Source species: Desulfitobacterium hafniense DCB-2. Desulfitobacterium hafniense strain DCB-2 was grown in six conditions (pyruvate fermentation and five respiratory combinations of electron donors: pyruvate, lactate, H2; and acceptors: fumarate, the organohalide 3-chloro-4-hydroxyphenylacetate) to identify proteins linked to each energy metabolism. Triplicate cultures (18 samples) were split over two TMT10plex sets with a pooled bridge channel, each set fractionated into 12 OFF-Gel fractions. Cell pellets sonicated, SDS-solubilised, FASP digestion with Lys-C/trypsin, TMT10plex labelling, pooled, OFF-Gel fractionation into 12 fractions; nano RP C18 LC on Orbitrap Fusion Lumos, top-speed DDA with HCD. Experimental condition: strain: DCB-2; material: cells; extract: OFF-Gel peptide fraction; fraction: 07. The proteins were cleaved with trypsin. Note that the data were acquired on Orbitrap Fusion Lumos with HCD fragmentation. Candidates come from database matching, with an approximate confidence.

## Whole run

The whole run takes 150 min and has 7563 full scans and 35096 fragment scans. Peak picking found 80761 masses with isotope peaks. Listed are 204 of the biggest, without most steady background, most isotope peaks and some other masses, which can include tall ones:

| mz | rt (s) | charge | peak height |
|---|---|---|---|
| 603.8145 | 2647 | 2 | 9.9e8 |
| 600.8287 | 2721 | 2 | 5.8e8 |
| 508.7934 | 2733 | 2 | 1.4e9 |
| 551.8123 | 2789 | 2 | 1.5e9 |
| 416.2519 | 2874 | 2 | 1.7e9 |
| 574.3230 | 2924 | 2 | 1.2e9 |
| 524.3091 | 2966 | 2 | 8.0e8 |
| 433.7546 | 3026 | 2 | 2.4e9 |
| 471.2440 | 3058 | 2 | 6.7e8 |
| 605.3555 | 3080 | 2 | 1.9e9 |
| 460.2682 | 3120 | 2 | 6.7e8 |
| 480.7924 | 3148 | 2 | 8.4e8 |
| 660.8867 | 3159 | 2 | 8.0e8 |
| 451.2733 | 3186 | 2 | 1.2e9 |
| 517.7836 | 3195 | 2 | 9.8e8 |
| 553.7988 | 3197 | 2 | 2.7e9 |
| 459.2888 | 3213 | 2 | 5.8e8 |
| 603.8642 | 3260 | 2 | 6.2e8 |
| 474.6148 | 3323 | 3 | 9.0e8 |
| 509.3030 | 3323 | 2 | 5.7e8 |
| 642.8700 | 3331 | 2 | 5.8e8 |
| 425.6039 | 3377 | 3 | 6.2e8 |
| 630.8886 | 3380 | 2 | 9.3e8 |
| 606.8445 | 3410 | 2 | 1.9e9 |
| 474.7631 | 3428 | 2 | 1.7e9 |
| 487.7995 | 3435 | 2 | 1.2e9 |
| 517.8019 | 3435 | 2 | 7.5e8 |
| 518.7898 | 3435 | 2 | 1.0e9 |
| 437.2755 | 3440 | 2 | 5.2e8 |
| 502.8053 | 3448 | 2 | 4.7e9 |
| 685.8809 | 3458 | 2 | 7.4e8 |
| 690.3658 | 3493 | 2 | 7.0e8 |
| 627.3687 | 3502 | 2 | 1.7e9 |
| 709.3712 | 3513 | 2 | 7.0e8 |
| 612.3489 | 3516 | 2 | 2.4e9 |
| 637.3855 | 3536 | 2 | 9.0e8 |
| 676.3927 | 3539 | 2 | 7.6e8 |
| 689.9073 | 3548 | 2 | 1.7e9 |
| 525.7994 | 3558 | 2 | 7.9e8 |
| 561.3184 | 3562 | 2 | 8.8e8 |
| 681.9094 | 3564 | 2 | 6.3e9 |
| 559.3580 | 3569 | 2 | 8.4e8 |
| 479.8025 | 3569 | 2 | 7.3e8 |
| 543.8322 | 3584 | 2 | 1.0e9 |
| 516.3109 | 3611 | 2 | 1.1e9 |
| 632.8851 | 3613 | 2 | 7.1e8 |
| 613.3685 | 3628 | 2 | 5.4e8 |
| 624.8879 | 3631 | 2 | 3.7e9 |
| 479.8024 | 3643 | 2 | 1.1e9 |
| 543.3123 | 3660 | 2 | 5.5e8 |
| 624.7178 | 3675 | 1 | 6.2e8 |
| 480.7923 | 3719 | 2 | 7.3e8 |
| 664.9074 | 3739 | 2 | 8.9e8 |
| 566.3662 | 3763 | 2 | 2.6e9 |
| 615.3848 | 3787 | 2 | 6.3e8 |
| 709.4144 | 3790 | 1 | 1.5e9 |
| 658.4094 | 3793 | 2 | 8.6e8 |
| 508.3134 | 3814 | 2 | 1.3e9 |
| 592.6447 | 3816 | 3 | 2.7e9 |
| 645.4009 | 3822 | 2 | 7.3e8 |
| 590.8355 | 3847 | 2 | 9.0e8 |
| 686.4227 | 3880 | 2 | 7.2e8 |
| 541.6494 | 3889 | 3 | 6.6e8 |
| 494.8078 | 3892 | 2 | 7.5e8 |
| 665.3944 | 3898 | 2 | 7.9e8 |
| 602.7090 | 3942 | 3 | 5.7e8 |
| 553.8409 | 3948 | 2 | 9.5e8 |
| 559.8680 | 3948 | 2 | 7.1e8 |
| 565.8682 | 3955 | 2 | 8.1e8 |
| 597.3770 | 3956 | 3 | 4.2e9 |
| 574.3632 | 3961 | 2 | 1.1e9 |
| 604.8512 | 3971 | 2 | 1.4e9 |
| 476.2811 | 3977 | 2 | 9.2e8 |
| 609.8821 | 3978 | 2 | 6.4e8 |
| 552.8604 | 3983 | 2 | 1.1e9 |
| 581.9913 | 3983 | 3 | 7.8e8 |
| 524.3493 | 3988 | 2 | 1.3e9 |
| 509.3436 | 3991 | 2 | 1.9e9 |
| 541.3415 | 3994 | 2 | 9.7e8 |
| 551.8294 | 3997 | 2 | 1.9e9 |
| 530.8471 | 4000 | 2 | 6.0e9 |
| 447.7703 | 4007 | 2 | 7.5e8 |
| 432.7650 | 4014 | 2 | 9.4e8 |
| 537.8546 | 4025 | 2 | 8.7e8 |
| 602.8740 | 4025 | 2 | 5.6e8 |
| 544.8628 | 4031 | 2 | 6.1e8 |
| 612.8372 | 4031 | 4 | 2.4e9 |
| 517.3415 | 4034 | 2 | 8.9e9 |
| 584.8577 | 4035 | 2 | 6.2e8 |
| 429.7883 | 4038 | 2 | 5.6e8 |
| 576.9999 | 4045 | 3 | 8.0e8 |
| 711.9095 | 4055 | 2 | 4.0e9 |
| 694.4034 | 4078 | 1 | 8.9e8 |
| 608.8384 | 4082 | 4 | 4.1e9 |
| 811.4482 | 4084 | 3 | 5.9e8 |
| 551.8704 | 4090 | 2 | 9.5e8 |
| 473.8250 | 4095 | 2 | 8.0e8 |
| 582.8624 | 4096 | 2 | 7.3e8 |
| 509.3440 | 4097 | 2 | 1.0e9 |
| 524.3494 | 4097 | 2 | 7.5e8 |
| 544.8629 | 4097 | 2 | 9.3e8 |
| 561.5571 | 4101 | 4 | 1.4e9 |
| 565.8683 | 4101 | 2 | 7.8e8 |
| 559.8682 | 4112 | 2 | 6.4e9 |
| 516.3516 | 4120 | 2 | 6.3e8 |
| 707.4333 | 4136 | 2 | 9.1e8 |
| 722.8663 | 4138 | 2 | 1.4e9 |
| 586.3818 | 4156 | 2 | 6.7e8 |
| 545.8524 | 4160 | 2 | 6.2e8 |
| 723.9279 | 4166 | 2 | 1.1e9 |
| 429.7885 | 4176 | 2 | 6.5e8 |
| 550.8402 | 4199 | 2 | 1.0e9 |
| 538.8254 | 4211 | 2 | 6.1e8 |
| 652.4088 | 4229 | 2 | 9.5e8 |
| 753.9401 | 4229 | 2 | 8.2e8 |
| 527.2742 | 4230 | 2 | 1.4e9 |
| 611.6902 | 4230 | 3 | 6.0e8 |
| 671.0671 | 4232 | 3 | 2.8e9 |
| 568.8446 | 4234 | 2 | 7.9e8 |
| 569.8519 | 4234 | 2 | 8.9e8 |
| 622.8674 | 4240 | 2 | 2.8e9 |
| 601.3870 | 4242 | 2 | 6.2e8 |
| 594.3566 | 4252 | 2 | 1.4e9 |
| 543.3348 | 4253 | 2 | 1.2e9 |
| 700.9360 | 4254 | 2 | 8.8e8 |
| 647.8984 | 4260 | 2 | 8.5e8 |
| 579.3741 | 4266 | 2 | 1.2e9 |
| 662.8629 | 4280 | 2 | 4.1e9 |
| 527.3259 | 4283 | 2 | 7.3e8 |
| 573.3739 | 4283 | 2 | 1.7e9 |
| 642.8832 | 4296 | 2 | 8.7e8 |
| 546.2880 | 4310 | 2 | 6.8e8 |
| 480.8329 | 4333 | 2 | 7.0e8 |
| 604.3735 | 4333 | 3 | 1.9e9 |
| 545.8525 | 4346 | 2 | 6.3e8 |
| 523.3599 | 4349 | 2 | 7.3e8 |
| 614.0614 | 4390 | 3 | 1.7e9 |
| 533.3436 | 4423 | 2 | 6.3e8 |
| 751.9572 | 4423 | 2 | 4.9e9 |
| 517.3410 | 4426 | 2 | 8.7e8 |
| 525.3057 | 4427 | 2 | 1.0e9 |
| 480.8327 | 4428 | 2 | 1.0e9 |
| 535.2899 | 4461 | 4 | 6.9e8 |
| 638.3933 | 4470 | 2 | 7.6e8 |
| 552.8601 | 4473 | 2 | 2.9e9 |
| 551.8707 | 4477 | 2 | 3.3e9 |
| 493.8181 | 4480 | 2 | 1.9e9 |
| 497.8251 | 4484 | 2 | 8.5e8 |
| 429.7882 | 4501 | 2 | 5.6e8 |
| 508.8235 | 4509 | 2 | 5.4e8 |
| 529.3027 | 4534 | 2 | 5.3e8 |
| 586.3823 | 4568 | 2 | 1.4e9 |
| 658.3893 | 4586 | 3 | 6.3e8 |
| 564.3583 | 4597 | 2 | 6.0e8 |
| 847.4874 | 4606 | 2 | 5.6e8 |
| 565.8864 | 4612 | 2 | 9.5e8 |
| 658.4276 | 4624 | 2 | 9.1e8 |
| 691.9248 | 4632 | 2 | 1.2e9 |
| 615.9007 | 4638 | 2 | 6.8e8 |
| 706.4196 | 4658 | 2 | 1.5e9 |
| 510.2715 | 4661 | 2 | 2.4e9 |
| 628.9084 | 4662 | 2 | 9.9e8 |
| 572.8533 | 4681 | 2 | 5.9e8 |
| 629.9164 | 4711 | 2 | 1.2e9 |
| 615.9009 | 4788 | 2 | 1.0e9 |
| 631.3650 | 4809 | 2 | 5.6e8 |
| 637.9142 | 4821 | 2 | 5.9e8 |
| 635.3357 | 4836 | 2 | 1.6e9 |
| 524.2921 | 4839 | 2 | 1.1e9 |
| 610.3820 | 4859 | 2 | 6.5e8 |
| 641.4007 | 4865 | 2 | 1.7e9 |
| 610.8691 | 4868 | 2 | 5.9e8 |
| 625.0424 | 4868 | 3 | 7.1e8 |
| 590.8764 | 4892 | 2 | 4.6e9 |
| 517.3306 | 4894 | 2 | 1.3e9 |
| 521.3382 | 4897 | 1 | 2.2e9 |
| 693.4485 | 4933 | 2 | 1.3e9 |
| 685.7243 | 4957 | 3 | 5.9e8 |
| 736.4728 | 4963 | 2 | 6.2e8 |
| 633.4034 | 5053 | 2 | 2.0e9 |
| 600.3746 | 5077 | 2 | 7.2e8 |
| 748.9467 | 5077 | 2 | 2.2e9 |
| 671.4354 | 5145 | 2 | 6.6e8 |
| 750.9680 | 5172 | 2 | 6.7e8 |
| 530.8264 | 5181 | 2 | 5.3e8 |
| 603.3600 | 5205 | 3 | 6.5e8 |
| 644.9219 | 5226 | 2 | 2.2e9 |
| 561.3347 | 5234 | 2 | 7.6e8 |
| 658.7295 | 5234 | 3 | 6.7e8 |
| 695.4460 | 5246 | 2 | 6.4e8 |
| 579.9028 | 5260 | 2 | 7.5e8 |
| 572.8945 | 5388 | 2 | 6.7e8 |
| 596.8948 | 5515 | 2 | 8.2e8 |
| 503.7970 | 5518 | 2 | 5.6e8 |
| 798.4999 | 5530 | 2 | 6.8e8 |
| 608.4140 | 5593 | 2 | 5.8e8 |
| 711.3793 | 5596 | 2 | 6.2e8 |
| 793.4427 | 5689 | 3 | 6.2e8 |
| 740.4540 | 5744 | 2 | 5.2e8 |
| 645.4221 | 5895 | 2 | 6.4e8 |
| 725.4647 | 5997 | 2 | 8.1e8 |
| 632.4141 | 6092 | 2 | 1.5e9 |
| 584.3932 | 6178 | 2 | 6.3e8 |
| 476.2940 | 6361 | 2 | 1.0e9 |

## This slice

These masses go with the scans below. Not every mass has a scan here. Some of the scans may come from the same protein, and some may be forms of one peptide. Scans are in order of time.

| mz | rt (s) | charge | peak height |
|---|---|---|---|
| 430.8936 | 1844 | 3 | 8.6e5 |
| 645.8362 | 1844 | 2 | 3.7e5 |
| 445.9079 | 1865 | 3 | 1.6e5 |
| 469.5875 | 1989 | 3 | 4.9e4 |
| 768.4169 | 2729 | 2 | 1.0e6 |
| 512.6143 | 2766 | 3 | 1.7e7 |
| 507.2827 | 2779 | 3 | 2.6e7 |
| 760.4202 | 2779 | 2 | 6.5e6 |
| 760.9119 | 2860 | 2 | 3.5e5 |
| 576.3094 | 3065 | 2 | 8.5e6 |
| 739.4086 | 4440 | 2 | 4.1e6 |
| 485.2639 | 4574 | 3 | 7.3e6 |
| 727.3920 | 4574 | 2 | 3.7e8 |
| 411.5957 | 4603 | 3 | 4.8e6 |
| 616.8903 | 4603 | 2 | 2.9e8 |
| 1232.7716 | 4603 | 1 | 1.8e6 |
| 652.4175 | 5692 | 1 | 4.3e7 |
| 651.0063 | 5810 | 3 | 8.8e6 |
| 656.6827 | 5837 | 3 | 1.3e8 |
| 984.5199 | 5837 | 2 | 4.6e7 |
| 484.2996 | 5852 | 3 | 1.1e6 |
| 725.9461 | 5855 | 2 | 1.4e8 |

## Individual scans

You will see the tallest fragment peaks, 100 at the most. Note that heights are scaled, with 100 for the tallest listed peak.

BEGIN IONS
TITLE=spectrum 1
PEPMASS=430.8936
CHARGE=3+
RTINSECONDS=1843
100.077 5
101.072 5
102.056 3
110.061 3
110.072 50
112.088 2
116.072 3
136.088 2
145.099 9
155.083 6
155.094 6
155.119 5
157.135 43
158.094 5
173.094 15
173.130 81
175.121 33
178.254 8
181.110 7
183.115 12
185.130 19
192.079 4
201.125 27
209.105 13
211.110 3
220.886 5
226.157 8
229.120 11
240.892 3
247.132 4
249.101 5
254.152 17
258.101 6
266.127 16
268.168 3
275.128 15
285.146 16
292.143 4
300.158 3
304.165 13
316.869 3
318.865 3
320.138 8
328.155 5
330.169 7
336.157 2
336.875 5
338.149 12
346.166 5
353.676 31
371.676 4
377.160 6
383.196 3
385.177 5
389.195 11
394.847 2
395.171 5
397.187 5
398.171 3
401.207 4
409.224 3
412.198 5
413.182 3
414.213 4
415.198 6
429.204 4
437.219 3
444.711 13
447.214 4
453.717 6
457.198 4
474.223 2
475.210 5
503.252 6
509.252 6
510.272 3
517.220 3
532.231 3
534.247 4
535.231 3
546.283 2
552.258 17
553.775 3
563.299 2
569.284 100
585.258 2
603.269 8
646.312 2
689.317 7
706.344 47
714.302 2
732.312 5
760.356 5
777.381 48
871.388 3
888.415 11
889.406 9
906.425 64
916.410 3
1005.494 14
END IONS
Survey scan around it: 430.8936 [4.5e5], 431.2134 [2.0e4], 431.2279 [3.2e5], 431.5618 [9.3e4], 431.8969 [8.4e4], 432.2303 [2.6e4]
Ions assigned: 569.284: y4; 173.130: internal TV-CO; 906.425: y7; 110.072: imm. H; 777.381: y6; 706.344: y5; 157.135: a2; 175.121: y1; 353.676: y5²⁺; 201.125: internal TV; 185.130: b2; 552.258: y4-NH3; 285.146: y4²⁺; 266.127: internal HQ; 173.094: internal AT; 275.128: internal HH; 1005.494: y8; 209.105: internal AH; 304.165: y2; 444.711: y7-H2O²⁺; 338.149: internal EAH; 183.115: internal TV-H2O; 888.415: y7-H2O; 389.195: y6²⁺; 229.120: internal VE; 145.099: internal AT-CO; 889.406: y7-NH3; 320.138: internal EAH-H2O; 330.169: internal TVE; 689.317: y5-NH3; 181.110: internal AH-CO; 415.198: y3-NH3; 155.083: internal AT-H2O; 503.252: y8²⁺; 377.160: internal HQE-H2O; 453.717: y7²⁺; 395.171: internal HQE; 158.094: y1-NH3; 346.166: internal AHH; 475.210: internal EAHH; 760.356: y6-NH3; 101.072: imm. Q; 247.132: internal HH-CO; 401.207: internal ATVE; 414.213: y3-H2O; 553.775: y9²⁺; 532.231: internal HHQE; 211.110: internal VE-H2O; 437.219: internal VEAH; 102.056: imm. E; 300.158: internal VEA; 268.168: b3-H2O; 112.088: imm. R-NH3; 474.223: internal AHHQ
ID: IATVEAHHQER
Conf.: high

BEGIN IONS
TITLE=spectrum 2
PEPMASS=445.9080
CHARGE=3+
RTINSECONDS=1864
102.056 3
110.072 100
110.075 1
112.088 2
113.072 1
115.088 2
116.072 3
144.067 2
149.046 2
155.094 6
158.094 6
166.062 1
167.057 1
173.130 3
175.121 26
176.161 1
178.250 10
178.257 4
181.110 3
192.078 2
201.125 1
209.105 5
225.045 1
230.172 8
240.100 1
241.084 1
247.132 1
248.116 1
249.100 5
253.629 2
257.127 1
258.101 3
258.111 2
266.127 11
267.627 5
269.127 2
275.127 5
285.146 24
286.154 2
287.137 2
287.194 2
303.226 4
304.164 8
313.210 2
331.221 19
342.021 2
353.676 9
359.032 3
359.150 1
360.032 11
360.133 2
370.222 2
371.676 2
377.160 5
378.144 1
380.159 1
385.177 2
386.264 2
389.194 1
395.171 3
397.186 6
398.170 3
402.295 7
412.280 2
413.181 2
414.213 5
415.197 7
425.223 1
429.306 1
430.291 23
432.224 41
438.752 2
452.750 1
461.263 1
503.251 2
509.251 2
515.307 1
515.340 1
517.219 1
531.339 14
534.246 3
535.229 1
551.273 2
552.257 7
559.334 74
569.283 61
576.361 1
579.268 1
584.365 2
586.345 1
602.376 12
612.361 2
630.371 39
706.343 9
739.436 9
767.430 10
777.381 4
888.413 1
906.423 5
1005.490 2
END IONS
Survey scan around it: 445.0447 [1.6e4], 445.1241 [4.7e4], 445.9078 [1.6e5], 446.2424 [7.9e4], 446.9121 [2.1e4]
Relative to scan 1, the neutral mass is about 45.04 Da heavier. Recurring here: scan 1's y4²⁺, y5, y5²⁺, y6, y6²⁺, y7, y8 and y8²⁺.
Ions assigned: 110.072: imm. H; 559.334: b3; 569.283: y4; 432.224: y3; 630.371: b4; 175.121: y1; 285.146: y4²⁺; 430.291: b2; 331.221: b1; 531.339: a3; 602.376: a4; 266.127: internal HQ; 767.430: b5; 706.343: y5; 353.676: y5²⁺; 739.436: a5; 304.164: y2; 230.172: intact tag; 552.257: y4-NH3; 402.295: a2; 415.197: y3-NH3; 158.094: y1-NH3; 275.127: internal HH; 209.105: internal AH; 377.160: internal HQE-H2O; 906.423: y7; 414.213: y3-H2O; 777.381: y6; 303.226: a1; 102.056: imm. E; 181.110: internal AH-CO; 395.171: internal HQE; 112.088: imm. R-NH3; 412.280: b2-H2O; 503.251: y8²⁺; 287.137: y2-NH3; 258.111: internal QE; 612.361: b4-H2O; 1005.490: y8; 551.273: y4-H2O; 286.154: y2-H2O; 389.194: y6²⁺; 452.750: b6²⁺; 247.132: internal HH-CO; 240.100: internal QE-H2O; 888.413: y7-H2O
ID: [+229.1629]-TVEAHHQER
Conf.: high

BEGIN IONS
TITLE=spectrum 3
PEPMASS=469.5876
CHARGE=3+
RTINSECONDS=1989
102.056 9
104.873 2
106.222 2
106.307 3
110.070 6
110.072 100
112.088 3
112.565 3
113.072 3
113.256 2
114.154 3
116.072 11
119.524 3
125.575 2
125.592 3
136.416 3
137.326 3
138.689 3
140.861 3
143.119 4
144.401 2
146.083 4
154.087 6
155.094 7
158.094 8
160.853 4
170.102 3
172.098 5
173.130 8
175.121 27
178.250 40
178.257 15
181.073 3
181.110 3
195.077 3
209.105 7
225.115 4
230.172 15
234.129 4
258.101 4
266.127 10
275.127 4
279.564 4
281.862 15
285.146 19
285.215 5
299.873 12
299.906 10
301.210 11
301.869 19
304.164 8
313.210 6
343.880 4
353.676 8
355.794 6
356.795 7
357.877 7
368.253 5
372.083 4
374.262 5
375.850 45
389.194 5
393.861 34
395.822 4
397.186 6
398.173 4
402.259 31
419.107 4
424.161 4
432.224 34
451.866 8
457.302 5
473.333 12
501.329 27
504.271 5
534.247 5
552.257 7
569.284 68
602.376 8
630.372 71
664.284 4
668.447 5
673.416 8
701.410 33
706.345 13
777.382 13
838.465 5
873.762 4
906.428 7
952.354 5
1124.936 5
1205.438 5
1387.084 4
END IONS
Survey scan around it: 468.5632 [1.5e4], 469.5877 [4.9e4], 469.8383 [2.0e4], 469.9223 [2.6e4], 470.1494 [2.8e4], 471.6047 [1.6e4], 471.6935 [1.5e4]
Against scan 2, the neutral mass is about 71.04 Da heavier. The peaks in common include that scan's y3, y4, y4²⁺, y5, y5²⁺, y6, y6²⁺ and y7. Shifted by that mass: scan 2's b1 to 402.259 (b2 here), b2 to 501.329 (b3 here), b3 to 630.372 (b4 here), b4 to 701.410 (b5 here), b5 to 838.465 (b6 here).
Ions assigned: 110.072: imm. H; 630.372: b4; 569.284: y4; 432.224: y3; 701.410: b5; 402.259: b2; 501.329: b3; 175.121: y1; 285.146: y4²⁺; 230.172: intact tag; 706.345: y5; 777.382: y6; 473.333: a3; 301.210: b1; 266.127: internal HQ; 102.056: imm. E; 304.164: y2; 602.376: a4; 673.416: a5; 158.094: y1-NH3; 353.676: y5²⁺; 209.105: internal AH; 552.257: y4-NH3; 906.428: y7; 374.262: a2; 389.194: y6²⁺; 838.465: b6; 275.127: internal HH; 181.110: internal AH-CO; 112.088: imm. R-NH3
ID: [+229.1629]-ATVEAHHQER
Conf.: high

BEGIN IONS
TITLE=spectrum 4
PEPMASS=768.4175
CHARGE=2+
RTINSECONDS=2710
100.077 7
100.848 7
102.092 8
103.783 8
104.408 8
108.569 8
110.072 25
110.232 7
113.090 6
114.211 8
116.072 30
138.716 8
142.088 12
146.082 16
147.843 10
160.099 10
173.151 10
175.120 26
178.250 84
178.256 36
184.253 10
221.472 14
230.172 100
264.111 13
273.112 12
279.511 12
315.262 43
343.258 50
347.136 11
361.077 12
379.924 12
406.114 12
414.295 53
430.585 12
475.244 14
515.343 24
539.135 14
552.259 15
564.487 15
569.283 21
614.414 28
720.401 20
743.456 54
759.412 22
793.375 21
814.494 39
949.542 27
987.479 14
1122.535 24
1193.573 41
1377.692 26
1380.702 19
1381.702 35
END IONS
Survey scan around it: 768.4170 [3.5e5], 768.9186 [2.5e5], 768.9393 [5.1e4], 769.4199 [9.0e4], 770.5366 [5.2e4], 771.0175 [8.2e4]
Ions assigned: 230.172: intact tag; 743.456: b5; 414.295: b2; 343.258: b1; 315.262: a1; 1193.573: y10; 814.494: b6; 614.414: b4; 949.542: b7-H2O; 175.120: y1; 110.072: imm. H; 515.343: b3; 1122.535: y9; 759.412: p-H2O²⁺; 569.283: y4; 793.375: y6; 552.259: y4-NH3
ID: [+229.1629]-IATVEAH[+15.9949]HQER
Conf.: medium

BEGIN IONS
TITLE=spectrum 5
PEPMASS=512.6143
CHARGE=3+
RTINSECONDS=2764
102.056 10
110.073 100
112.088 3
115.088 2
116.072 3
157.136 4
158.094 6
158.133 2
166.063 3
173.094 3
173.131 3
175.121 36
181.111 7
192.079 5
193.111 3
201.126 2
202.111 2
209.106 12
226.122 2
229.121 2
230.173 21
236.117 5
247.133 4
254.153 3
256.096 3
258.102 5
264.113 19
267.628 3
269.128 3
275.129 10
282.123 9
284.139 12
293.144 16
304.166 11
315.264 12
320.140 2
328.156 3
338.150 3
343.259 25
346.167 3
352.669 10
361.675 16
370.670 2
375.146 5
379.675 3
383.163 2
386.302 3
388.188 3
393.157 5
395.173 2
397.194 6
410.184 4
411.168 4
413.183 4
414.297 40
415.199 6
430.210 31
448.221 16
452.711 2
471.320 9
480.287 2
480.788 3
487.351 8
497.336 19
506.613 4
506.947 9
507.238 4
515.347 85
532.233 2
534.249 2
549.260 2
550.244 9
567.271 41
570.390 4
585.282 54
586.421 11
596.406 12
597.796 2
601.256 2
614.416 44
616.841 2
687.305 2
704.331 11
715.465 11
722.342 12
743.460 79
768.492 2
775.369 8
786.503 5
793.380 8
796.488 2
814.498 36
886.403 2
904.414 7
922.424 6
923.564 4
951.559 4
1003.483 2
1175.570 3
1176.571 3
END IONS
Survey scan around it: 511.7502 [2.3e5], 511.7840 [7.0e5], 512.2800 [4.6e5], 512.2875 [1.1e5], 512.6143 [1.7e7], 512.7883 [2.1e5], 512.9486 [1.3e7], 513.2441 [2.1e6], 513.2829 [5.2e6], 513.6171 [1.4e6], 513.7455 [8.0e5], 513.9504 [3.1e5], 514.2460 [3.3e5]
Ions assigned: 110.073: imm. H; 515.347: b3; 743.460: b5; 585.282: y4; 614.416: b4; 567.271: y4-H2O; 414.297: b2; 175.121: y1; 814.498: b6; 343.259: b1; 230.173: intact tag; 497.336: b3-H2O; 361.675: y5²⁺; 293.144: y4²⁺; 284.139: y4-H2O²⁺; 209.106: internal AH; 315.264: a1; 722.342: y5; 596.406: b4-H2O; 715.465: a5; 304.166: y2; 704.331: y5-H2O; 586.421: a4; 352.669: y5-H2O²⁺; 102.056: imm. E; 282.123: internal H[+15.9949]Q; 775.369: y6-H2O; 793.380: y6; 487.351: a3; 904.414: y7-H2O; 181.111: internal AH-CO; 415.199: y3-NH3; 158.094: y1-NH3; 922.424: y7; 397.194: y6²⁺; 393.157: internal H[+15.9949]QE-H2O; 786.503: a6; 506.613: p-H2O³⁺; 951.559: b7; 411.168: internal H[+15.9949]QE; 923.564: a7; 386.302: a2; 388.188: y6-H2O²⁺; 338.150: internal EAH; 1176.571: y10-H2O M+1; 1175.570: y10-H2O; 173.131: internal TV-CO; 173.094: internal AT; 112.088: imm. R-NH3; 320.140: internal EAH-H2O; 229.121: internal VE; 452.711: y7-H2O²⁺; 201.126: internal TV; 616.841: b9²⁺; 1003.483: y8-H2O; 796.488: b6-H2O
ID: [+229.1629]-IATVEAHH[+15.9949]QER
Conf.: low

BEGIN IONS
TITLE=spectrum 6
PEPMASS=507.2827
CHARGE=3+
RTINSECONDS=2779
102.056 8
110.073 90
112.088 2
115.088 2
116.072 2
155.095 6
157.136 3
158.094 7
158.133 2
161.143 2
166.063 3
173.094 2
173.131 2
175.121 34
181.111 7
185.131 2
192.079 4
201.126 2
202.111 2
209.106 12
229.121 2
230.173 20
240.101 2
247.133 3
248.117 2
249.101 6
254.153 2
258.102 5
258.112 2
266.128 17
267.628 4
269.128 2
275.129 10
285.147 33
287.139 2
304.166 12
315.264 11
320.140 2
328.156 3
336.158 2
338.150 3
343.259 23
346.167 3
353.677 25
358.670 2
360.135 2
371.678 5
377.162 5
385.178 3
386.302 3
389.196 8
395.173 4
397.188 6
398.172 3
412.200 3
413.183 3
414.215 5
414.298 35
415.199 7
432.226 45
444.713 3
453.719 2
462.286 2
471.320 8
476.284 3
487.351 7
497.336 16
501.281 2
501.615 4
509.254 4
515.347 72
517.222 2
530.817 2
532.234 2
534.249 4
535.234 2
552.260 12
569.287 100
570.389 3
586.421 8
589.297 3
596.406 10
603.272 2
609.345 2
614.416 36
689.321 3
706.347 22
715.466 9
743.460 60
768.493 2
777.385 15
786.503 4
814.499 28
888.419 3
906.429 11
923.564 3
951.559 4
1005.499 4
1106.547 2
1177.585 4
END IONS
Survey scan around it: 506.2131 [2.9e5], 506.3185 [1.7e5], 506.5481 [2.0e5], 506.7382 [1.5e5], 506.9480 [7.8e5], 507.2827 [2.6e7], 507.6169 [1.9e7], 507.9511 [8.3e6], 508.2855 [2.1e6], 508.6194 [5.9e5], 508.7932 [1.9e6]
Compared with scan 1, the neutral mass is about 229.17 Da heavier. The peaks in common include scan 1's y4²⁺, y5, y5²⁺, y6, y6²⁺, y7, y7²⁺ and y8. Shifted by that mass: scan 1's b2 to 414.298.
Ions assigned: 569.287: y4; 110.073: imm. H; 515.347: b3; 743.460: b5; 432.226: y3; 614.416: b4; 414.298: b2; 175.121: y1; 285.147: y4²⁺; 814.499: b6; 353.677: y5²⁺; 343.259: b1; 706.347: y5; 230.173: intact tag; 266.128: internal HQ; 497.336: b3-H2O; 777.385: y6; 304.166: y2; 552.260: y4-NH3; 209.106: internal AH; 906.429: y7; 315.264: a1; 275.129: internal HH; 596.406: b4-H2O; 715.466: a5; 586.421: a4; 102.056: imm. E; 389.196: y6²⁺; 415.199: y3-NH3; 487.351: a3; 158.094: y1-NH3; 181.111: internal AH-CO; 414.215: y3-H2O; 377.162: internal HQE-H2O; 395.173: internal HQE; 951.559: b7; 786.503: a6; 1177.585: y10; 1005.499: y8; 247.133: internal HH-CO; 923.564: a7; 386.302: a2; 689.321: y5-NH3; 338.150: internal EAH; 888.419: y7-H2O; 346.167: internal AHH; 589.297: y10²⁺; 476.284: b7²⁺; 444.713: y7-H2O²⁺; 258.112: internal QE; 173.131: internal TV-CO; 1106.547: y9; 229.121: internal VE; 173.094: internal AT; 453.719: y7²⁺; 532.234: internal HHQE; 320.140: internal EAH-H2O; 201.126: internal TV; 287.139: y2-NH3; 240.101: internal QE-H2O; 112.088: imm. R-NH3; 501.281: p-H2O³⁺
ID: [+229.1629]-IATVEAHHQER
Conf.: high

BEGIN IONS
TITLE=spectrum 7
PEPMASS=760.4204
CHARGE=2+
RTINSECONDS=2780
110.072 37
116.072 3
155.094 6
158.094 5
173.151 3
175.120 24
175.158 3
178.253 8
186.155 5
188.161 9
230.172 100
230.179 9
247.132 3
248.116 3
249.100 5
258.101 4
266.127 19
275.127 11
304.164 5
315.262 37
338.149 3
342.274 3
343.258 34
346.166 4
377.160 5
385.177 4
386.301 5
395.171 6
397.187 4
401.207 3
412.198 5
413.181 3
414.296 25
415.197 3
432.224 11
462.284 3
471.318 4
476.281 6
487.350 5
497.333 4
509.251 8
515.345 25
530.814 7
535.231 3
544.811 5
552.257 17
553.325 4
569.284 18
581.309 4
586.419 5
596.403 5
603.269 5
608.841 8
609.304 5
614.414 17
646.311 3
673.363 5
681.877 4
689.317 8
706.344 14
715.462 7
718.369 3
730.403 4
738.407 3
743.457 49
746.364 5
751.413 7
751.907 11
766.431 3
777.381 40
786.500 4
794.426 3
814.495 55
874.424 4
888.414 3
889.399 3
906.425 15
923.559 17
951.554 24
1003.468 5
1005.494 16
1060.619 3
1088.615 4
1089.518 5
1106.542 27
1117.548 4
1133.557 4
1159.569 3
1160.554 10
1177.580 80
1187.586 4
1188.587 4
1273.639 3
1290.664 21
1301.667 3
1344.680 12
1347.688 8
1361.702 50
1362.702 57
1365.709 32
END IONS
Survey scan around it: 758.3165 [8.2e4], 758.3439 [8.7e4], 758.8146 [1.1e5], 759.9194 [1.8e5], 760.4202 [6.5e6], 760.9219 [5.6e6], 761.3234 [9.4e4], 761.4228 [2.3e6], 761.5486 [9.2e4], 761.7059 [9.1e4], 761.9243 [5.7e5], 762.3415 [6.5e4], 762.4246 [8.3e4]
The same neutral mass as scan 6, at another charge and at about the same time. The peaks in common include scan 6's y3, y4, y5, y6, y7, y8, y9 and y10.
Ions assigned: 230.172: intact tag; 1177.580: y10; 814.495: b6; 743.457: b5; 777.381: y6; 110.072: imm. H; 315.262: a1; 343.258: b1; 1106.542: y9; 414.296: b2; 515.345: b3; 951.554: b7; 175.120: y1; 266.127: internal HQ; 569.284: y4; 614.414: b4; 552.257: y4-NH3; 923.559: a7; 1005.494: y8; 906.425: y7; 706.344: y5; 275.127: internal HH; 432.224: y3; 751.907: p-NH3²⁺; 1160.554: y10-NH3; 689.317: y5-NH3; 608.841: b9²⁺; 715.462: a5; 751.413: p-H2O²⁺; 476.281: b7²⁺; 395.171: internal HQE; 304.164: y2; 377.160: internal HQE-H2O; 596.403: b4-H2O; 673.363: b10²⁺; 1089.518: y9-NH3; 487.350: a3; 586.419: a4; 544.811: b8²⁺; 386.301: a2; 158.094: y1-NH3; 1088.615: b8; 786.500: a6; 346.166: internal AHH; 497.333: b3-H2O; 1159.569: y10-H2O; 415.197: y3-NH3; 338.149: internal EAH; 247.132: internal HH-CO; 889.399: y7-NH3; 1060.619: a8; 401.207: internal ATVE; 888.414: y7-H2O
ID: [+229.1629]-IATVEAHHQER
Conf.: high

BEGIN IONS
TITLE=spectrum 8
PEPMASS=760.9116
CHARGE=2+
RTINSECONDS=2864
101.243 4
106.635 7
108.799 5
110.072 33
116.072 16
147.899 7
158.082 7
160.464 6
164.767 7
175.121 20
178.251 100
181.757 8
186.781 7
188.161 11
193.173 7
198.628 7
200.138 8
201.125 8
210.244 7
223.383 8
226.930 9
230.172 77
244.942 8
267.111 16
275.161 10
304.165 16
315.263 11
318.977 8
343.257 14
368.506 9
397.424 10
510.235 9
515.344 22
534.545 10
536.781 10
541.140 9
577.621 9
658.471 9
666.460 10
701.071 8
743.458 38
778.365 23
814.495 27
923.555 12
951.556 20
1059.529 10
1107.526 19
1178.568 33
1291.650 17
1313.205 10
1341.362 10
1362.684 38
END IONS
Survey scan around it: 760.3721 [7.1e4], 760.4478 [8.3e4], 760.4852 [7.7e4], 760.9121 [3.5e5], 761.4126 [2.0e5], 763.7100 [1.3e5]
Against scan 6, the neutral mass is about 0.98 Da heavier. Recurring here: that scan's b1, b3, b5, b6, b7, y1 and y2. Shifted by that mass: scan 6's y6 to 778.365, y9 to 1107.526, y10 to 1178.568.
Ions assigned: 230.172: intact tag; 743.458: b5; 1178.568: y10; 110.072: imm. H; 814.495: b6; 778.365: y6; 515.344: b3; 951.556: b7; 175.121: y1; 1107.526: y9; 304.165: y2; 343.257: b1; 923.555: a7; 315.263: a1
ID: [+229.1629]-IATVEAHHQ[+0.9840]ER
Conf.: high

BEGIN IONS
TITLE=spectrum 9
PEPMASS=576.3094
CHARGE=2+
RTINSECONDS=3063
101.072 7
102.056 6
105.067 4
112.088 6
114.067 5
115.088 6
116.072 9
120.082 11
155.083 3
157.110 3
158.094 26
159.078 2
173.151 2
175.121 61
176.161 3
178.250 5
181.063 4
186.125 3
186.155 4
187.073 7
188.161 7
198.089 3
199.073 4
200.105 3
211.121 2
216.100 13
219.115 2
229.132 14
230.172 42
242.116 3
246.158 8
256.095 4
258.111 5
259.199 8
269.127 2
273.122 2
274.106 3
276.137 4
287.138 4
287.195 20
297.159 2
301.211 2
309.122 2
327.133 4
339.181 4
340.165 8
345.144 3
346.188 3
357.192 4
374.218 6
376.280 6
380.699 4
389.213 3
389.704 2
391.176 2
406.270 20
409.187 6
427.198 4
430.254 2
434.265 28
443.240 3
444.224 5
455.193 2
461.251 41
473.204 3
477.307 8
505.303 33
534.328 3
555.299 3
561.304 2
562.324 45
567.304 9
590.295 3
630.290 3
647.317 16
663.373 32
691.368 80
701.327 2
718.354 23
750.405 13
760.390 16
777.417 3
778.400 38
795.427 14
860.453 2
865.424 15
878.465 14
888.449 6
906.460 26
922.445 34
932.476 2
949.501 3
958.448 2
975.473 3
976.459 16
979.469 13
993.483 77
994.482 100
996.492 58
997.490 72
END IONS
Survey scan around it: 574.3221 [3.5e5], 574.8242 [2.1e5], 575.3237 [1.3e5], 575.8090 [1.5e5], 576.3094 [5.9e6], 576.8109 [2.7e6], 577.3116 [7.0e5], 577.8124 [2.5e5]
Ions assigned: 691.368: b5; 175.121: y1; 562.324: b4; 230.172: intact tag; 461.251: y4; 778.400: b6; 505.303: b3; 663.373: a5; 434.265: b2; 158.094: y1-NH3; 906.460: b7; 718.354: y7; 406.270: a2; 287.195: b1; 647.317: y6; 760.390: b6-H2O; 865.424: y8; 229.132: y2-NH3; 878.465: a7; 216.100: internal SQ; 750.405: a6; 120.082: imm. F; 567.304: p-H2O²⁺; 246.158: y2; 477.307: a3; 259.199: a1; 101.072: imm. Q; 187.073: internal GE; 888.449: b7-H2O; 112.088: imm. R-NH3; 374.218: y3; 102.056: imm. E; 444.224: y4-NH3; 258.111: internal AGE; 287.138: y5-NH3²⁺; 327.133: internal ESQ-H2O; 357.192: y3-NH3; 256.095: internal GES-H2O; 276.137: internal FAG; 630.290: y6-NH3; 443.240: y4-H2O; 274.106: internal GES; 198.089: internal SQ-H2O; 345.144: internal ESQ; 590.295: y5; 200.105: internal QA; 534.328: a4; 157.110: y1-H2O; 701.327: y7-NH3; 159.078: internal GE-CO; 219.115: internal FA
ID: [+229.1629]-GFAGESQAR
Conf.: high

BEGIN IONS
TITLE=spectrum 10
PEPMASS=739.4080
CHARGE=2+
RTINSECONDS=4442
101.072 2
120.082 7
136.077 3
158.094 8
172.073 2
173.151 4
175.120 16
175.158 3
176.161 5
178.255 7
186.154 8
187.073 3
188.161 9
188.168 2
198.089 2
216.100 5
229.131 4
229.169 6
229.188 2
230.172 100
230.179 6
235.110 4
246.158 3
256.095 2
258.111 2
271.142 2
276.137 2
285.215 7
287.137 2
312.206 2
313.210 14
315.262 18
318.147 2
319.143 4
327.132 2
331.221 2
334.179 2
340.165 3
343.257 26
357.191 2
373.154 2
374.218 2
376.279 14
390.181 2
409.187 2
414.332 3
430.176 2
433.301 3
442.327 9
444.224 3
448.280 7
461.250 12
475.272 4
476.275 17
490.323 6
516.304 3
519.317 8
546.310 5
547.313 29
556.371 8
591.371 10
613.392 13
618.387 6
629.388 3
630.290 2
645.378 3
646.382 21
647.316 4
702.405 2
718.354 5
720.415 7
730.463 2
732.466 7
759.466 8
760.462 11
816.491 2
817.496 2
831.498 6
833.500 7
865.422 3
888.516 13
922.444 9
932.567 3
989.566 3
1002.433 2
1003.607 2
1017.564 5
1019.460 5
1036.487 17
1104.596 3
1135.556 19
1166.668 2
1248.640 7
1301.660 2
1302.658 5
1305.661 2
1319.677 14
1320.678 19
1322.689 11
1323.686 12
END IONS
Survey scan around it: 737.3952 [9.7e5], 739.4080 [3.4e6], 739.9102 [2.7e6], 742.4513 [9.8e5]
Against scan 9, the neutral mass is about 326.20 Da heavier. Shared peaks include that scan's y1, y2, y3, y4, y6, y7 and y8. Moved by the same mass: that scan's b1 to 613.392 (b4 here), b2 to 760.462 (b5 here), b3 to 831.498 (b6 here), b4 to 888.516 (b7 here), b5 to 1017.564 (b8 here).
Ions assigned: 230.172: intact tag; 343.257: b1; 1135.556: y11; 315.262: a1; 1036.487: y10; 175.120: y1; 613.392: b4; 888.516: b7; 461.250: y4; 760.462: b5; 922.444: y9; 442.327: b2; 158.094: y1-NH3; 556.371: b3; 120.082: imm. F; 732.466: a5; 831.498: b6; 1017.564: b8; 1019.460: y10-NH3; 718.354: y7; 229.131: y2-NH3; 319.143: internal NGF; 647.316: y6; 989.566: a8; 414.332: a2; 865.422: y8; 1104.596: b9; 444.224: y4-NH3; 246.158: y2; 357.191: y3-NH3; 258.111: internal AGE; 390.181: internal NGFA; 271.142: internal VNG; 630.290: y6-NH3; 374.218: y3; 101.072: imm. Q; 276.137: internal GFA; 287.137: internal SQA
ID: [+229.1629]-LVNGFAGESQAR
Conf.: high

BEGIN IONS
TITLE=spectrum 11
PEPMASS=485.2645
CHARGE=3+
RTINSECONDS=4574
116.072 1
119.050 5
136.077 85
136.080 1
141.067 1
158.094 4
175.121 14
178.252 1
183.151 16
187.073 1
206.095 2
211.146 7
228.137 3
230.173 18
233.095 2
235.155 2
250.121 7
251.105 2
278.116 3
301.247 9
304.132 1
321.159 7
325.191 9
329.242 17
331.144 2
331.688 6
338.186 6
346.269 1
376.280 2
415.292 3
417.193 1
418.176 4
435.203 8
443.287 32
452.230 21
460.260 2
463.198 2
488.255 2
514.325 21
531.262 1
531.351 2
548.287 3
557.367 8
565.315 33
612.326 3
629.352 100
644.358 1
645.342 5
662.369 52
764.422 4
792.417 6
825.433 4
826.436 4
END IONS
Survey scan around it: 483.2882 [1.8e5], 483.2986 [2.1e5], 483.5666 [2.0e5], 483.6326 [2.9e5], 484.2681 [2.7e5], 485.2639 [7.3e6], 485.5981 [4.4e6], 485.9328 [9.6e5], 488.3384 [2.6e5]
Ions assigned: 629.352: b4; 136.077: imm. Y; 662.369: y5; 565.315: y4; 443.287: b2; 452.230: y3; 514.325: b3; 230.173: intact tag; 329.242: b1; 183.151: internal PL-CO; 175.121: y1; 325.191: internal PLN; 301.247: a1; 435.203: y3-NH3; 250.121: internal NY-CO; 211.146: internal PL; 321.159: y2-NH3; 331.688: y5²⁺; 792.417: b5; 338.186: y2; 645.342: y5-NH3; 764.422: a5; 158.094: y1-NH3; 826.436: y6 M+1; 825.433: y6; 228.137: internal LN; 612.326: b4-NH3; 278.116: internal NY; 415.292: a2; 548.287: y4-NH3; 488.255: internal YPLN; 187.073: internal AD
ID: [+229.1629]-VNADYPLNYR
Conf.: high

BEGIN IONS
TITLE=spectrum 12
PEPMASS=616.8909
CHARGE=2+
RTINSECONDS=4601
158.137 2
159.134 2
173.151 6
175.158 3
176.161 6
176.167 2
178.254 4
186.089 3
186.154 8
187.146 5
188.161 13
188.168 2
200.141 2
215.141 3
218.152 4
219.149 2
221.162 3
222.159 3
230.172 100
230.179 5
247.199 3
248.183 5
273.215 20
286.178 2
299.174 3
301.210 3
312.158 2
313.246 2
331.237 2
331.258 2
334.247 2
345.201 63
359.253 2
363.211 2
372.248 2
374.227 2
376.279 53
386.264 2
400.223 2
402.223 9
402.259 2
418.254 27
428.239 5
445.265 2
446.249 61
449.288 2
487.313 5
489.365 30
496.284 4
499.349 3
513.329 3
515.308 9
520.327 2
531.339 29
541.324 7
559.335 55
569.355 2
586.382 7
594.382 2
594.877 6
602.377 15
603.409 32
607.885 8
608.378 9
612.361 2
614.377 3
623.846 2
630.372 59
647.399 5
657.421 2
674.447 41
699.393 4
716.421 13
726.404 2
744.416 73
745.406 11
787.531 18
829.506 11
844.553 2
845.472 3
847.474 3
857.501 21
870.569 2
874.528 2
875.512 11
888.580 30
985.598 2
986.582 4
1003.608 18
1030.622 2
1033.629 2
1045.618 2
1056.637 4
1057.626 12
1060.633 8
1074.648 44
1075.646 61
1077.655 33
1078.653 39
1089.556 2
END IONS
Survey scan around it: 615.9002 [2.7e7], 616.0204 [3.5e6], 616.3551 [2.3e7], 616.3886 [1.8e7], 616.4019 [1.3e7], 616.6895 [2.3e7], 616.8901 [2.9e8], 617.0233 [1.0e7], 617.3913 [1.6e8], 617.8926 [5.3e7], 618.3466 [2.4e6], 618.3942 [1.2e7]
Ions assigned: 230.172: intact tag; 744.416: b5; 345.201: b1; 446.249: b2; 630.372: b4; 559.335: b3; 376.279: y1; 674.447: y4; 603.409: y3; 489.365: y2; 888.580: y6; 531.339: a3; 418.254: a2; 857.501: b6; 787.531: y5; 602.377: a4; 716.421: a5; 829.506: a6; 608.378: p-NH3²⁺; 607.885: p-H2O²⁺; 541.324: b3-H2O; 586.382: y3-NH3; 187.146: internal TL-CO; 428.239: b2-H2O; 186.089: internal AN; 299.174: internal LAN; 215.141: internal TL; 726.404: b5-H2O; 400.223: internal TLAN; 612.361: b4-H2O; 870.569: y6-H2O; 657.421: y4-NH3; 286.178: internal TLA; 359.253: y1-NH3
ID: [+229.1629]-DTLANLK[+229.1629]
Conf.: high

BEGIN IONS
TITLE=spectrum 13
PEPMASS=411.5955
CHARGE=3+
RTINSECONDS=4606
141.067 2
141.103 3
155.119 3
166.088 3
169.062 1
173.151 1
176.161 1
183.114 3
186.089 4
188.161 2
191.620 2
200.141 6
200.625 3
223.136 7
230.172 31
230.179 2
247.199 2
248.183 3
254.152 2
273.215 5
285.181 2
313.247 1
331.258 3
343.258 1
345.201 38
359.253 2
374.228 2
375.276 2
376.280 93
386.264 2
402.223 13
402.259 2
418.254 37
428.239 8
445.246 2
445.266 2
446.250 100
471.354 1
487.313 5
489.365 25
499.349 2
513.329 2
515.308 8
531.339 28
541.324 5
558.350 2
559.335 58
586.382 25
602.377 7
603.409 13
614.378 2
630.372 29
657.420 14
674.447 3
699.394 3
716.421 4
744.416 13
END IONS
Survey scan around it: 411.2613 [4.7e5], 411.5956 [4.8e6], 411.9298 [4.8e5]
Same neutral mass as scan 12, at another charge and at about the same time. Shared peaks include scan 12's b2, b3, b4, b5, y1, y2, y3 and y4.
Ions assigned: 446.250: b2; 376.280: y1; 559.335: b3; 345.201: b1; 418.254: a2; 230.172: intact tag; 630.372: b4; 531.339: a3; 586.382: y3-NH3; 489.365: y2; 657.420: y4-NH3; 744.416: b5; 603.409: y3; 428.239: b2-H2O; 602.377: a4; 541.324: b3-H2O; 716.421: a5; 186.089: internal AN; 674.447: y4; 359.253: y1-NH3; 471.354: y2-H2O
ID: [+229.1629]-DTLANLK[+229.1629]
Conf.: high

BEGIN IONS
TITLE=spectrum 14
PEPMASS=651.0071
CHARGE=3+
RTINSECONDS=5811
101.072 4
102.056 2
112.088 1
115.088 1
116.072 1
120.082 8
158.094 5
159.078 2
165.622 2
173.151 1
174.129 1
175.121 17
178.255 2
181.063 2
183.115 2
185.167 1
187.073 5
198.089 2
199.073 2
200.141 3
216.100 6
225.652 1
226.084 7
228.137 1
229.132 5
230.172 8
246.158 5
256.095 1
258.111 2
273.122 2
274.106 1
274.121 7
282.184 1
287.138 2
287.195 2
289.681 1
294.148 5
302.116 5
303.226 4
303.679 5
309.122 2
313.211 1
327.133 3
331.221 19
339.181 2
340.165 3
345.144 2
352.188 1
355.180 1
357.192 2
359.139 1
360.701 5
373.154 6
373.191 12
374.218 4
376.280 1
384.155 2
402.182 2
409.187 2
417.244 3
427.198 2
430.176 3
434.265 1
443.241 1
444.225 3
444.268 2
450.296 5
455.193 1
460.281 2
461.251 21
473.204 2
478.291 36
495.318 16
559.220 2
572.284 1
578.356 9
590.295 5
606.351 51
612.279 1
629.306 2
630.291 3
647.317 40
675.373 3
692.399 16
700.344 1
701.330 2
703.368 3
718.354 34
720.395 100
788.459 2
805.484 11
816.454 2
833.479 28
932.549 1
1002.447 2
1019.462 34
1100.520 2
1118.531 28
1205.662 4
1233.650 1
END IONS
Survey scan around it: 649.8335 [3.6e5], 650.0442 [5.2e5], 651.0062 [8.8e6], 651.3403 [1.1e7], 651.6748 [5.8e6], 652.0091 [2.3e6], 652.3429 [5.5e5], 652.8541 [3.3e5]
Against scan 10, the neutral mass is about 473.20 Da heavier. Shared peaks include scan 10's y1, y2, y3, y4, y6 and y7. Shifted by that mass: that scan's b5 to 1233.650 (b9 here).
Ions assigned: 720.395: b4; 606.351: b3; 647.317: y6; 478.291: b2; 718.354: y7; 1019.462: y10; 1118.531: y11; 833.479: b5; 461.251: y4; 331.221: b1; 175.121: y1; 692.399: a4; 805.484: a5; 578.356: a3; 230.172: intact tag; 120.082: imm. F; 216.100: internal SQ; 373.154: internal N[-17.0265]GFA; 158.094: y1-NH3; 450.296: a2; 229.132: y2-NH3; 590.295: y5; 187.073: internal GE; 302.116: internal N[-17.0265]GF; 246.158: y2; 1205.662: a9; 101.072: imm. Q; 303.226: a1; 374.218: y3; 444.225: y4-NH3; 200.141: internal NL-CO; 703.368: b4-NH3; 630.291: y6-NH3; 327.133: internal ESQ-H2O; 816.454: b5-NH3; 357.192: y3-NH3; 258.111: internal AGE; 287.138: y5-NH3²⁺; 345.144: internal ESQ; 159.078: internal GE-CO; 460.281: b2-H2O; 629.306: y6-H2O; 701.330: y7-NH3; 198.089: internal SQ-H2O; 1100.520: y11-H2O; 102.056: imm. E; 256.095: internal GES-H2O; 1233.650: b9; 572.284: y5-H2O; 274.106: internal GES; 932.549: b6; 228.137: internal NL; 112.088: imm. R-NH3; 443.241: y4-H2O; 700.344: y7-H2O
ID: [+229.1629]-TFQNLVN[-17.0265]GFAGESQAR
Conf.: medium

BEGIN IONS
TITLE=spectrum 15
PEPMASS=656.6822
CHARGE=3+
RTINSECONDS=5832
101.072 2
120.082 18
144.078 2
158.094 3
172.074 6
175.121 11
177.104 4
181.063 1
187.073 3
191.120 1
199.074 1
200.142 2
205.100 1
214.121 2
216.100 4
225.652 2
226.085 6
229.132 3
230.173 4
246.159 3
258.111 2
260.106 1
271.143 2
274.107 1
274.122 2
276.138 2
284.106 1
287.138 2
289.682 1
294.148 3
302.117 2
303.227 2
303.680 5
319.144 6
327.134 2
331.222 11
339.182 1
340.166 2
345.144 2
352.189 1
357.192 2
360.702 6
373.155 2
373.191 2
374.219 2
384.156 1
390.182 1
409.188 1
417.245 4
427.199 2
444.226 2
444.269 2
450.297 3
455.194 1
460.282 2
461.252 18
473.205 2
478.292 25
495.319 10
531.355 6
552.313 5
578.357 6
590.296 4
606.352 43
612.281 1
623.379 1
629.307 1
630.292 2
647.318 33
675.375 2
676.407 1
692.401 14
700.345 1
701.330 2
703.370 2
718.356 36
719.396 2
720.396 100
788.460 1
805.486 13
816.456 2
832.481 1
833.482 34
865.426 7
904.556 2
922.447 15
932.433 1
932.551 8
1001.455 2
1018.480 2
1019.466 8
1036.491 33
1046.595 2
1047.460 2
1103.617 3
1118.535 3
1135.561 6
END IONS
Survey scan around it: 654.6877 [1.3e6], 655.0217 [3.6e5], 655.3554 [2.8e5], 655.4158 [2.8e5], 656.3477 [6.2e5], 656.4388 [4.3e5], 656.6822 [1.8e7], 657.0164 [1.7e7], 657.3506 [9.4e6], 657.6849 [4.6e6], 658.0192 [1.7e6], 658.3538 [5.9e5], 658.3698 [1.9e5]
Against scan 10, this peptide measures about 490.22 Da heavier. Recurring here: scan 10's y3, y4, y6, y7, y8, y9, y10 and y11. Shifted by that mass: scan 10's b1 to 833.482 (b5 here), b2 to 932.551 (b6 here), b3 to 1046.595 (b7 here), b4 to 1103.617 (b8 here).
Ions assigned: 720.396: b4; 606.352: b3; 718.356: y7; 833.482: b5; 647.318: y6; 1036.491: y10; 478.292: b2; 120.082: imm. F; 461.252: y4; 922.447: y9; 692.401: a4; 805.486: a5; 331.222: b1; 175.121: y1; 1019.466: y10-NH3; 932.551: b6; 865.426: y8; 172.074: internal NG; 578.357: a3; 1135.561: y11; 319.144: internal NGF; 590.296: y5; 230.173: intact tag; 216.100: internal SQ; 177.104: internal GF-CO; 450.297: a2; 1118.535: y11-NH3; 246.159: y2; 1103.617: b8; 229.132: y2-NH3; 158.094: y1-NH3; 187.073: internal GE; 271.143: internal VNG; 374.219: y3; 444.226: y4-NH3; 630.292: y6-NH3; 1046.595: b7; 258.111: internal AGE; 703.370: b4-NH3; 701.330: y7-NH3; 214.121: internal VN; 1018.480: y10-H2O; 357.192: y3-NH3; 276.138: internal FQ; 144.078: internal NG-CO; 327.134: internal ESQ-H2O; 287.138: y5-NH3²⁺; 303.227: a1; 101.072: imm. Q; 345.144: internal ESQ; 460.282: b2-H2O; 904.556: a6; 816.456: b5-NH3; 205.100: internal GF; 629.307: y6-H2O; 274.107: internal GES; 700.345: y7-H2O; 390.182: internal FQN
ID: [+229.1629]-TFQNLVNGFAGESQAR
Conf.: high

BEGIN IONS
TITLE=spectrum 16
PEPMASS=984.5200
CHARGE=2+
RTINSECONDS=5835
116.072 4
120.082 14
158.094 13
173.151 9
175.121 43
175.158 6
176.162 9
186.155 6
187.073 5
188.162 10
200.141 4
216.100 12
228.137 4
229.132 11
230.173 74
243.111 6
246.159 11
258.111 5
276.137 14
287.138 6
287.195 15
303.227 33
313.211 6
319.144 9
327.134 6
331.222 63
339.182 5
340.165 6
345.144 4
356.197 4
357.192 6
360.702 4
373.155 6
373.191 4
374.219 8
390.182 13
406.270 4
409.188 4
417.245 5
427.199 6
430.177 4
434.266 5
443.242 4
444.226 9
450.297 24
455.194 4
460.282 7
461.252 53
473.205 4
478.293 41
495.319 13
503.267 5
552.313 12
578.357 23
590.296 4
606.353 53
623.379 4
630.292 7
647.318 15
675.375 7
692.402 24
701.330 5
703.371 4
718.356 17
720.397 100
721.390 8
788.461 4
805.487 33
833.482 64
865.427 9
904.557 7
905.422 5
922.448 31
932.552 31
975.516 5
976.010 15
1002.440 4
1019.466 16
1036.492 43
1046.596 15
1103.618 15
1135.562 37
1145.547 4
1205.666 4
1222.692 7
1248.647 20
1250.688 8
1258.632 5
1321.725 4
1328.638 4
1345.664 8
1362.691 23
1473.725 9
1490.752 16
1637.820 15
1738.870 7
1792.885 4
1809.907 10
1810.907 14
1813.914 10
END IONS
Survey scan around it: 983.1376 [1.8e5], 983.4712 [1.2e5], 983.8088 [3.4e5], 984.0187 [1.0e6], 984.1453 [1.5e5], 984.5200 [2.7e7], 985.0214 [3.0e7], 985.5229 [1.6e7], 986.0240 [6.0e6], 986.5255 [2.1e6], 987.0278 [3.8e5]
The same neutral mass as scan 15, at another charge and at about the same time. Shared peaks include scan 15's y4, y5, y6, y7, y8, y9, y10 and y11.
Ions assigned: 720.397: b4; 230.173: intact tag; 833.482: b5; 331.222: b1; 606.353: b3; 461.252: y4; 175.121: y1; 1036.492: y10; 478.293: b2; 1135.562: y11; 303.227: a1; 805.487: a5; 932.552: b6; 922.448: y9; 450.297: a2; 692.402: a4; 578.357: a3; 1362.691: y13; 1248.647: y12; 718.356: y7; 1490.752: y14; 1019.466: y10-NH3; 1103.618: b8; 1046.596: b7; 647.318: y6; 976.010: p-NH3²⁺; 1637.820: y15; 120.082: imm. F; 276.137: internal FQ; 390.182: internal FQN; 158.094: y1-NH3; 216.100: internal SQ; 229.132: y2-NH3; 246.159: y2; 444.226: y4-NH3; 319.144: internal NGF; 1473.725: y14-NH3; 865.427: y8; 374.219: y3; 1345.664: y13-NH3; 1250.688: b9; 1222.692: a9; 460.282: b2-H2O; 904.557: a6; 630.292: y6-NH3; 357.192: y3-NH3; 243.111: internal QN; 327.134: internal ESQ-H2O; 287.138: internal SQA; 187.073: internal GE; 701.330: y7-NH3; 258.111: internal AGE; 975.516: p-H2O²⁺; 905.422: y9-NH3; 503.267: internal FQNL; 590.296: y5; 345.144: internal ESQ; 356.197: internal QNL; 1321.725: b10; 443.242: y4-H2O; 703.371: b4-NH3; 200.141: internal NL-CO; 228.137: internal NL
ID: [+229.1629]-TFQNLVNGFAGESQAR
Conf.: high

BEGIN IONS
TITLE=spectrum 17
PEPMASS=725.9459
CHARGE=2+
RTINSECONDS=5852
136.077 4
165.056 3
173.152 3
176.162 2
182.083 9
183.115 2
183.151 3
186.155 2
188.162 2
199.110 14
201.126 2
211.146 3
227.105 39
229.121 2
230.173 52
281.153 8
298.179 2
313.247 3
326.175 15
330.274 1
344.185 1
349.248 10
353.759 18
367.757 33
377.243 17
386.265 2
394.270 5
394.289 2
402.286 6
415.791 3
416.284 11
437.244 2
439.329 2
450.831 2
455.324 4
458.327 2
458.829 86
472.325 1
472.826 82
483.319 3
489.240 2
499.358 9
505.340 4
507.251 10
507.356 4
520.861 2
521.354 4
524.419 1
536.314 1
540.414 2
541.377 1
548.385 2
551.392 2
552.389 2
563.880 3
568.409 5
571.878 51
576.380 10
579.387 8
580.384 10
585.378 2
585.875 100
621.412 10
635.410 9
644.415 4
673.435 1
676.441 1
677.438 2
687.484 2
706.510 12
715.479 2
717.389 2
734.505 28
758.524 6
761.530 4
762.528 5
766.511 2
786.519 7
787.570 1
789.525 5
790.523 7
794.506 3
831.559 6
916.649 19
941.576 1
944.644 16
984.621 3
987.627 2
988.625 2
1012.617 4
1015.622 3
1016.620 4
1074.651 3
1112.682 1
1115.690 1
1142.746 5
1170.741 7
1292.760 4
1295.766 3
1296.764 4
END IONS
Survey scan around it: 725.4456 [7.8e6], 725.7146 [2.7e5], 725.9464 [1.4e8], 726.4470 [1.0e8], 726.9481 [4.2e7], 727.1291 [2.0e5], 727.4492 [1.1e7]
Ions assigned: 585.875: b6²⁺; 472.826: b4²⁺; 230.173: intact tag; 734.505: b2; 916.649: a4; 377.243: b1; 944.644: b4; 326.175: internal PEV; 706.510: a2; 507.251: y4; 349.248: a1; 635.410: b7²⁺; 182.083: y1; 281.153: y2; 1170.741: b6; 831.559: b3; 1142.746: a6; 568.409: internal K[+229.1629]PL; 521.354: b5²⁺; 136.077: imm. Y; 1074.651: y7; 437.244: internal PLPE; 489.240: y4-H2O; 717.389: y6; 536.314: internal PLPEV
ID: [+229.1629]-FK[+229.1629]PLPEVY
Conf.: high

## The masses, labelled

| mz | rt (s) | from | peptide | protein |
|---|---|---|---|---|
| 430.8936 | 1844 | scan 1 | IATVEAHHQER | Rubrerythrin (B8G1S6) |
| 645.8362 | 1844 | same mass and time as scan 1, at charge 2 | IATVEAHHQER | Rubrerythrin (B8G1S6) |
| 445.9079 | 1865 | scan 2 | [+229.1629]-TVEAHHQER | Rubrerythrin (B8G1S6) |
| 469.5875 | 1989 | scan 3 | [+229.1629]-ATVEAHHQER | Rubrerythrin (B8G1S6) |
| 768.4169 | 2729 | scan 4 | [+229.1629]-IATVEAH[+15.9949]HQER (uncertain) | Rubrerythrin (B8G1S6), if the peptide is right |
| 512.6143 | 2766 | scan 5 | [+229.1629]-IATVEAHH[+15.9949]QER (only a guess) | Rubrerythrin (B8G1S6), if the peptide is right |
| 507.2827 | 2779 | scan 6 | [+229.1629]-IATVEAHHQER | Rubrerythrin (B8G1S6) |
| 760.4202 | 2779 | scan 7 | [+229.1629]-IATVEAHHQER | Rubrerythrin (B8G1S6) |
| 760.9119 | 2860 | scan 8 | [+229.1629]-IATVEAHHQ[+0.9840]ER | Rubrerythrin (B8G1S6) |
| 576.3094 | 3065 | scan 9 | [+229.1629]-GFAGESQAR | Rubrerythrin (B8G1S6) |
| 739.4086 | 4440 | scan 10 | [+229.1629]-LVNGFAGESQAR | Rubrerythrin (B8G1S6) |
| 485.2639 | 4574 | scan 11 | [+229.1629]-VNADYPLNYR | Rubrerythrin (B8G1S6) |
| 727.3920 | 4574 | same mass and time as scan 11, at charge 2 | [+229.1629]-VNADYPLNYR | Rubrerythrin (B8G1S6) |
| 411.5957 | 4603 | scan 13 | [+229.1629]-DTLANLK[+229.1629] | Rubrerythrin (B8G1S6) |
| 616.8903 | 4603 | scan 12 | [+229.1629]-DTLANLK[+229.1629] | Rubrerythrin (B8G1S6) |
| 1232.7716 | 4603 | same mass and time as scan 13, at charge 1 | [+229.1629]-DTLANLK[+229.1629] | Rubrerythrin (B8G1S6) |
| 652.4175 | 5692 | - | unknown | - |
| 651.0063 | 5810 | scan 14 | [+229.1629]-TFQNLVN[-17.0265]GFAGESQAR (uncertain) | Rubrerythrin (B8G1S6), if the peptide is right |
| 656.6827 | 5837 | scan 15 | [+229.1629]-TFQNLVNGFAGESQAR | Rubrerythrin (B8G1S6) |
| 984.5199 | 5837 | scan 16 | [+229.1629]-TFQNLVNGFAGESQAR | Rubrerythrin (B8G1S6) |
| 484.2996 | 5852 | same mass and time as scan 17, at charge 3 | [+229.1629]-FK[+229.1629]PLPEVY | Rubrerythrin (B8G1S6) |
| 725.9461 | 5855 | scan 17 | [+229.1629]-FK[+229.1629]PLPEVY | Rubrerythrin (B8G1S6) |

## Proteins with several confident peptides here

- Scans 1, 2, 3, 6, 7, 8, 9, 10, 11, 12, 13, 15, 16 and 17: 9 peptides of Rubrerythrin (Dhaf_0382, B8G1S6). These scans cover residues 8-23, 76-92, 127-137 and 187-194 of its 194 residues. Scans 4, 5 and 14 may belong here too.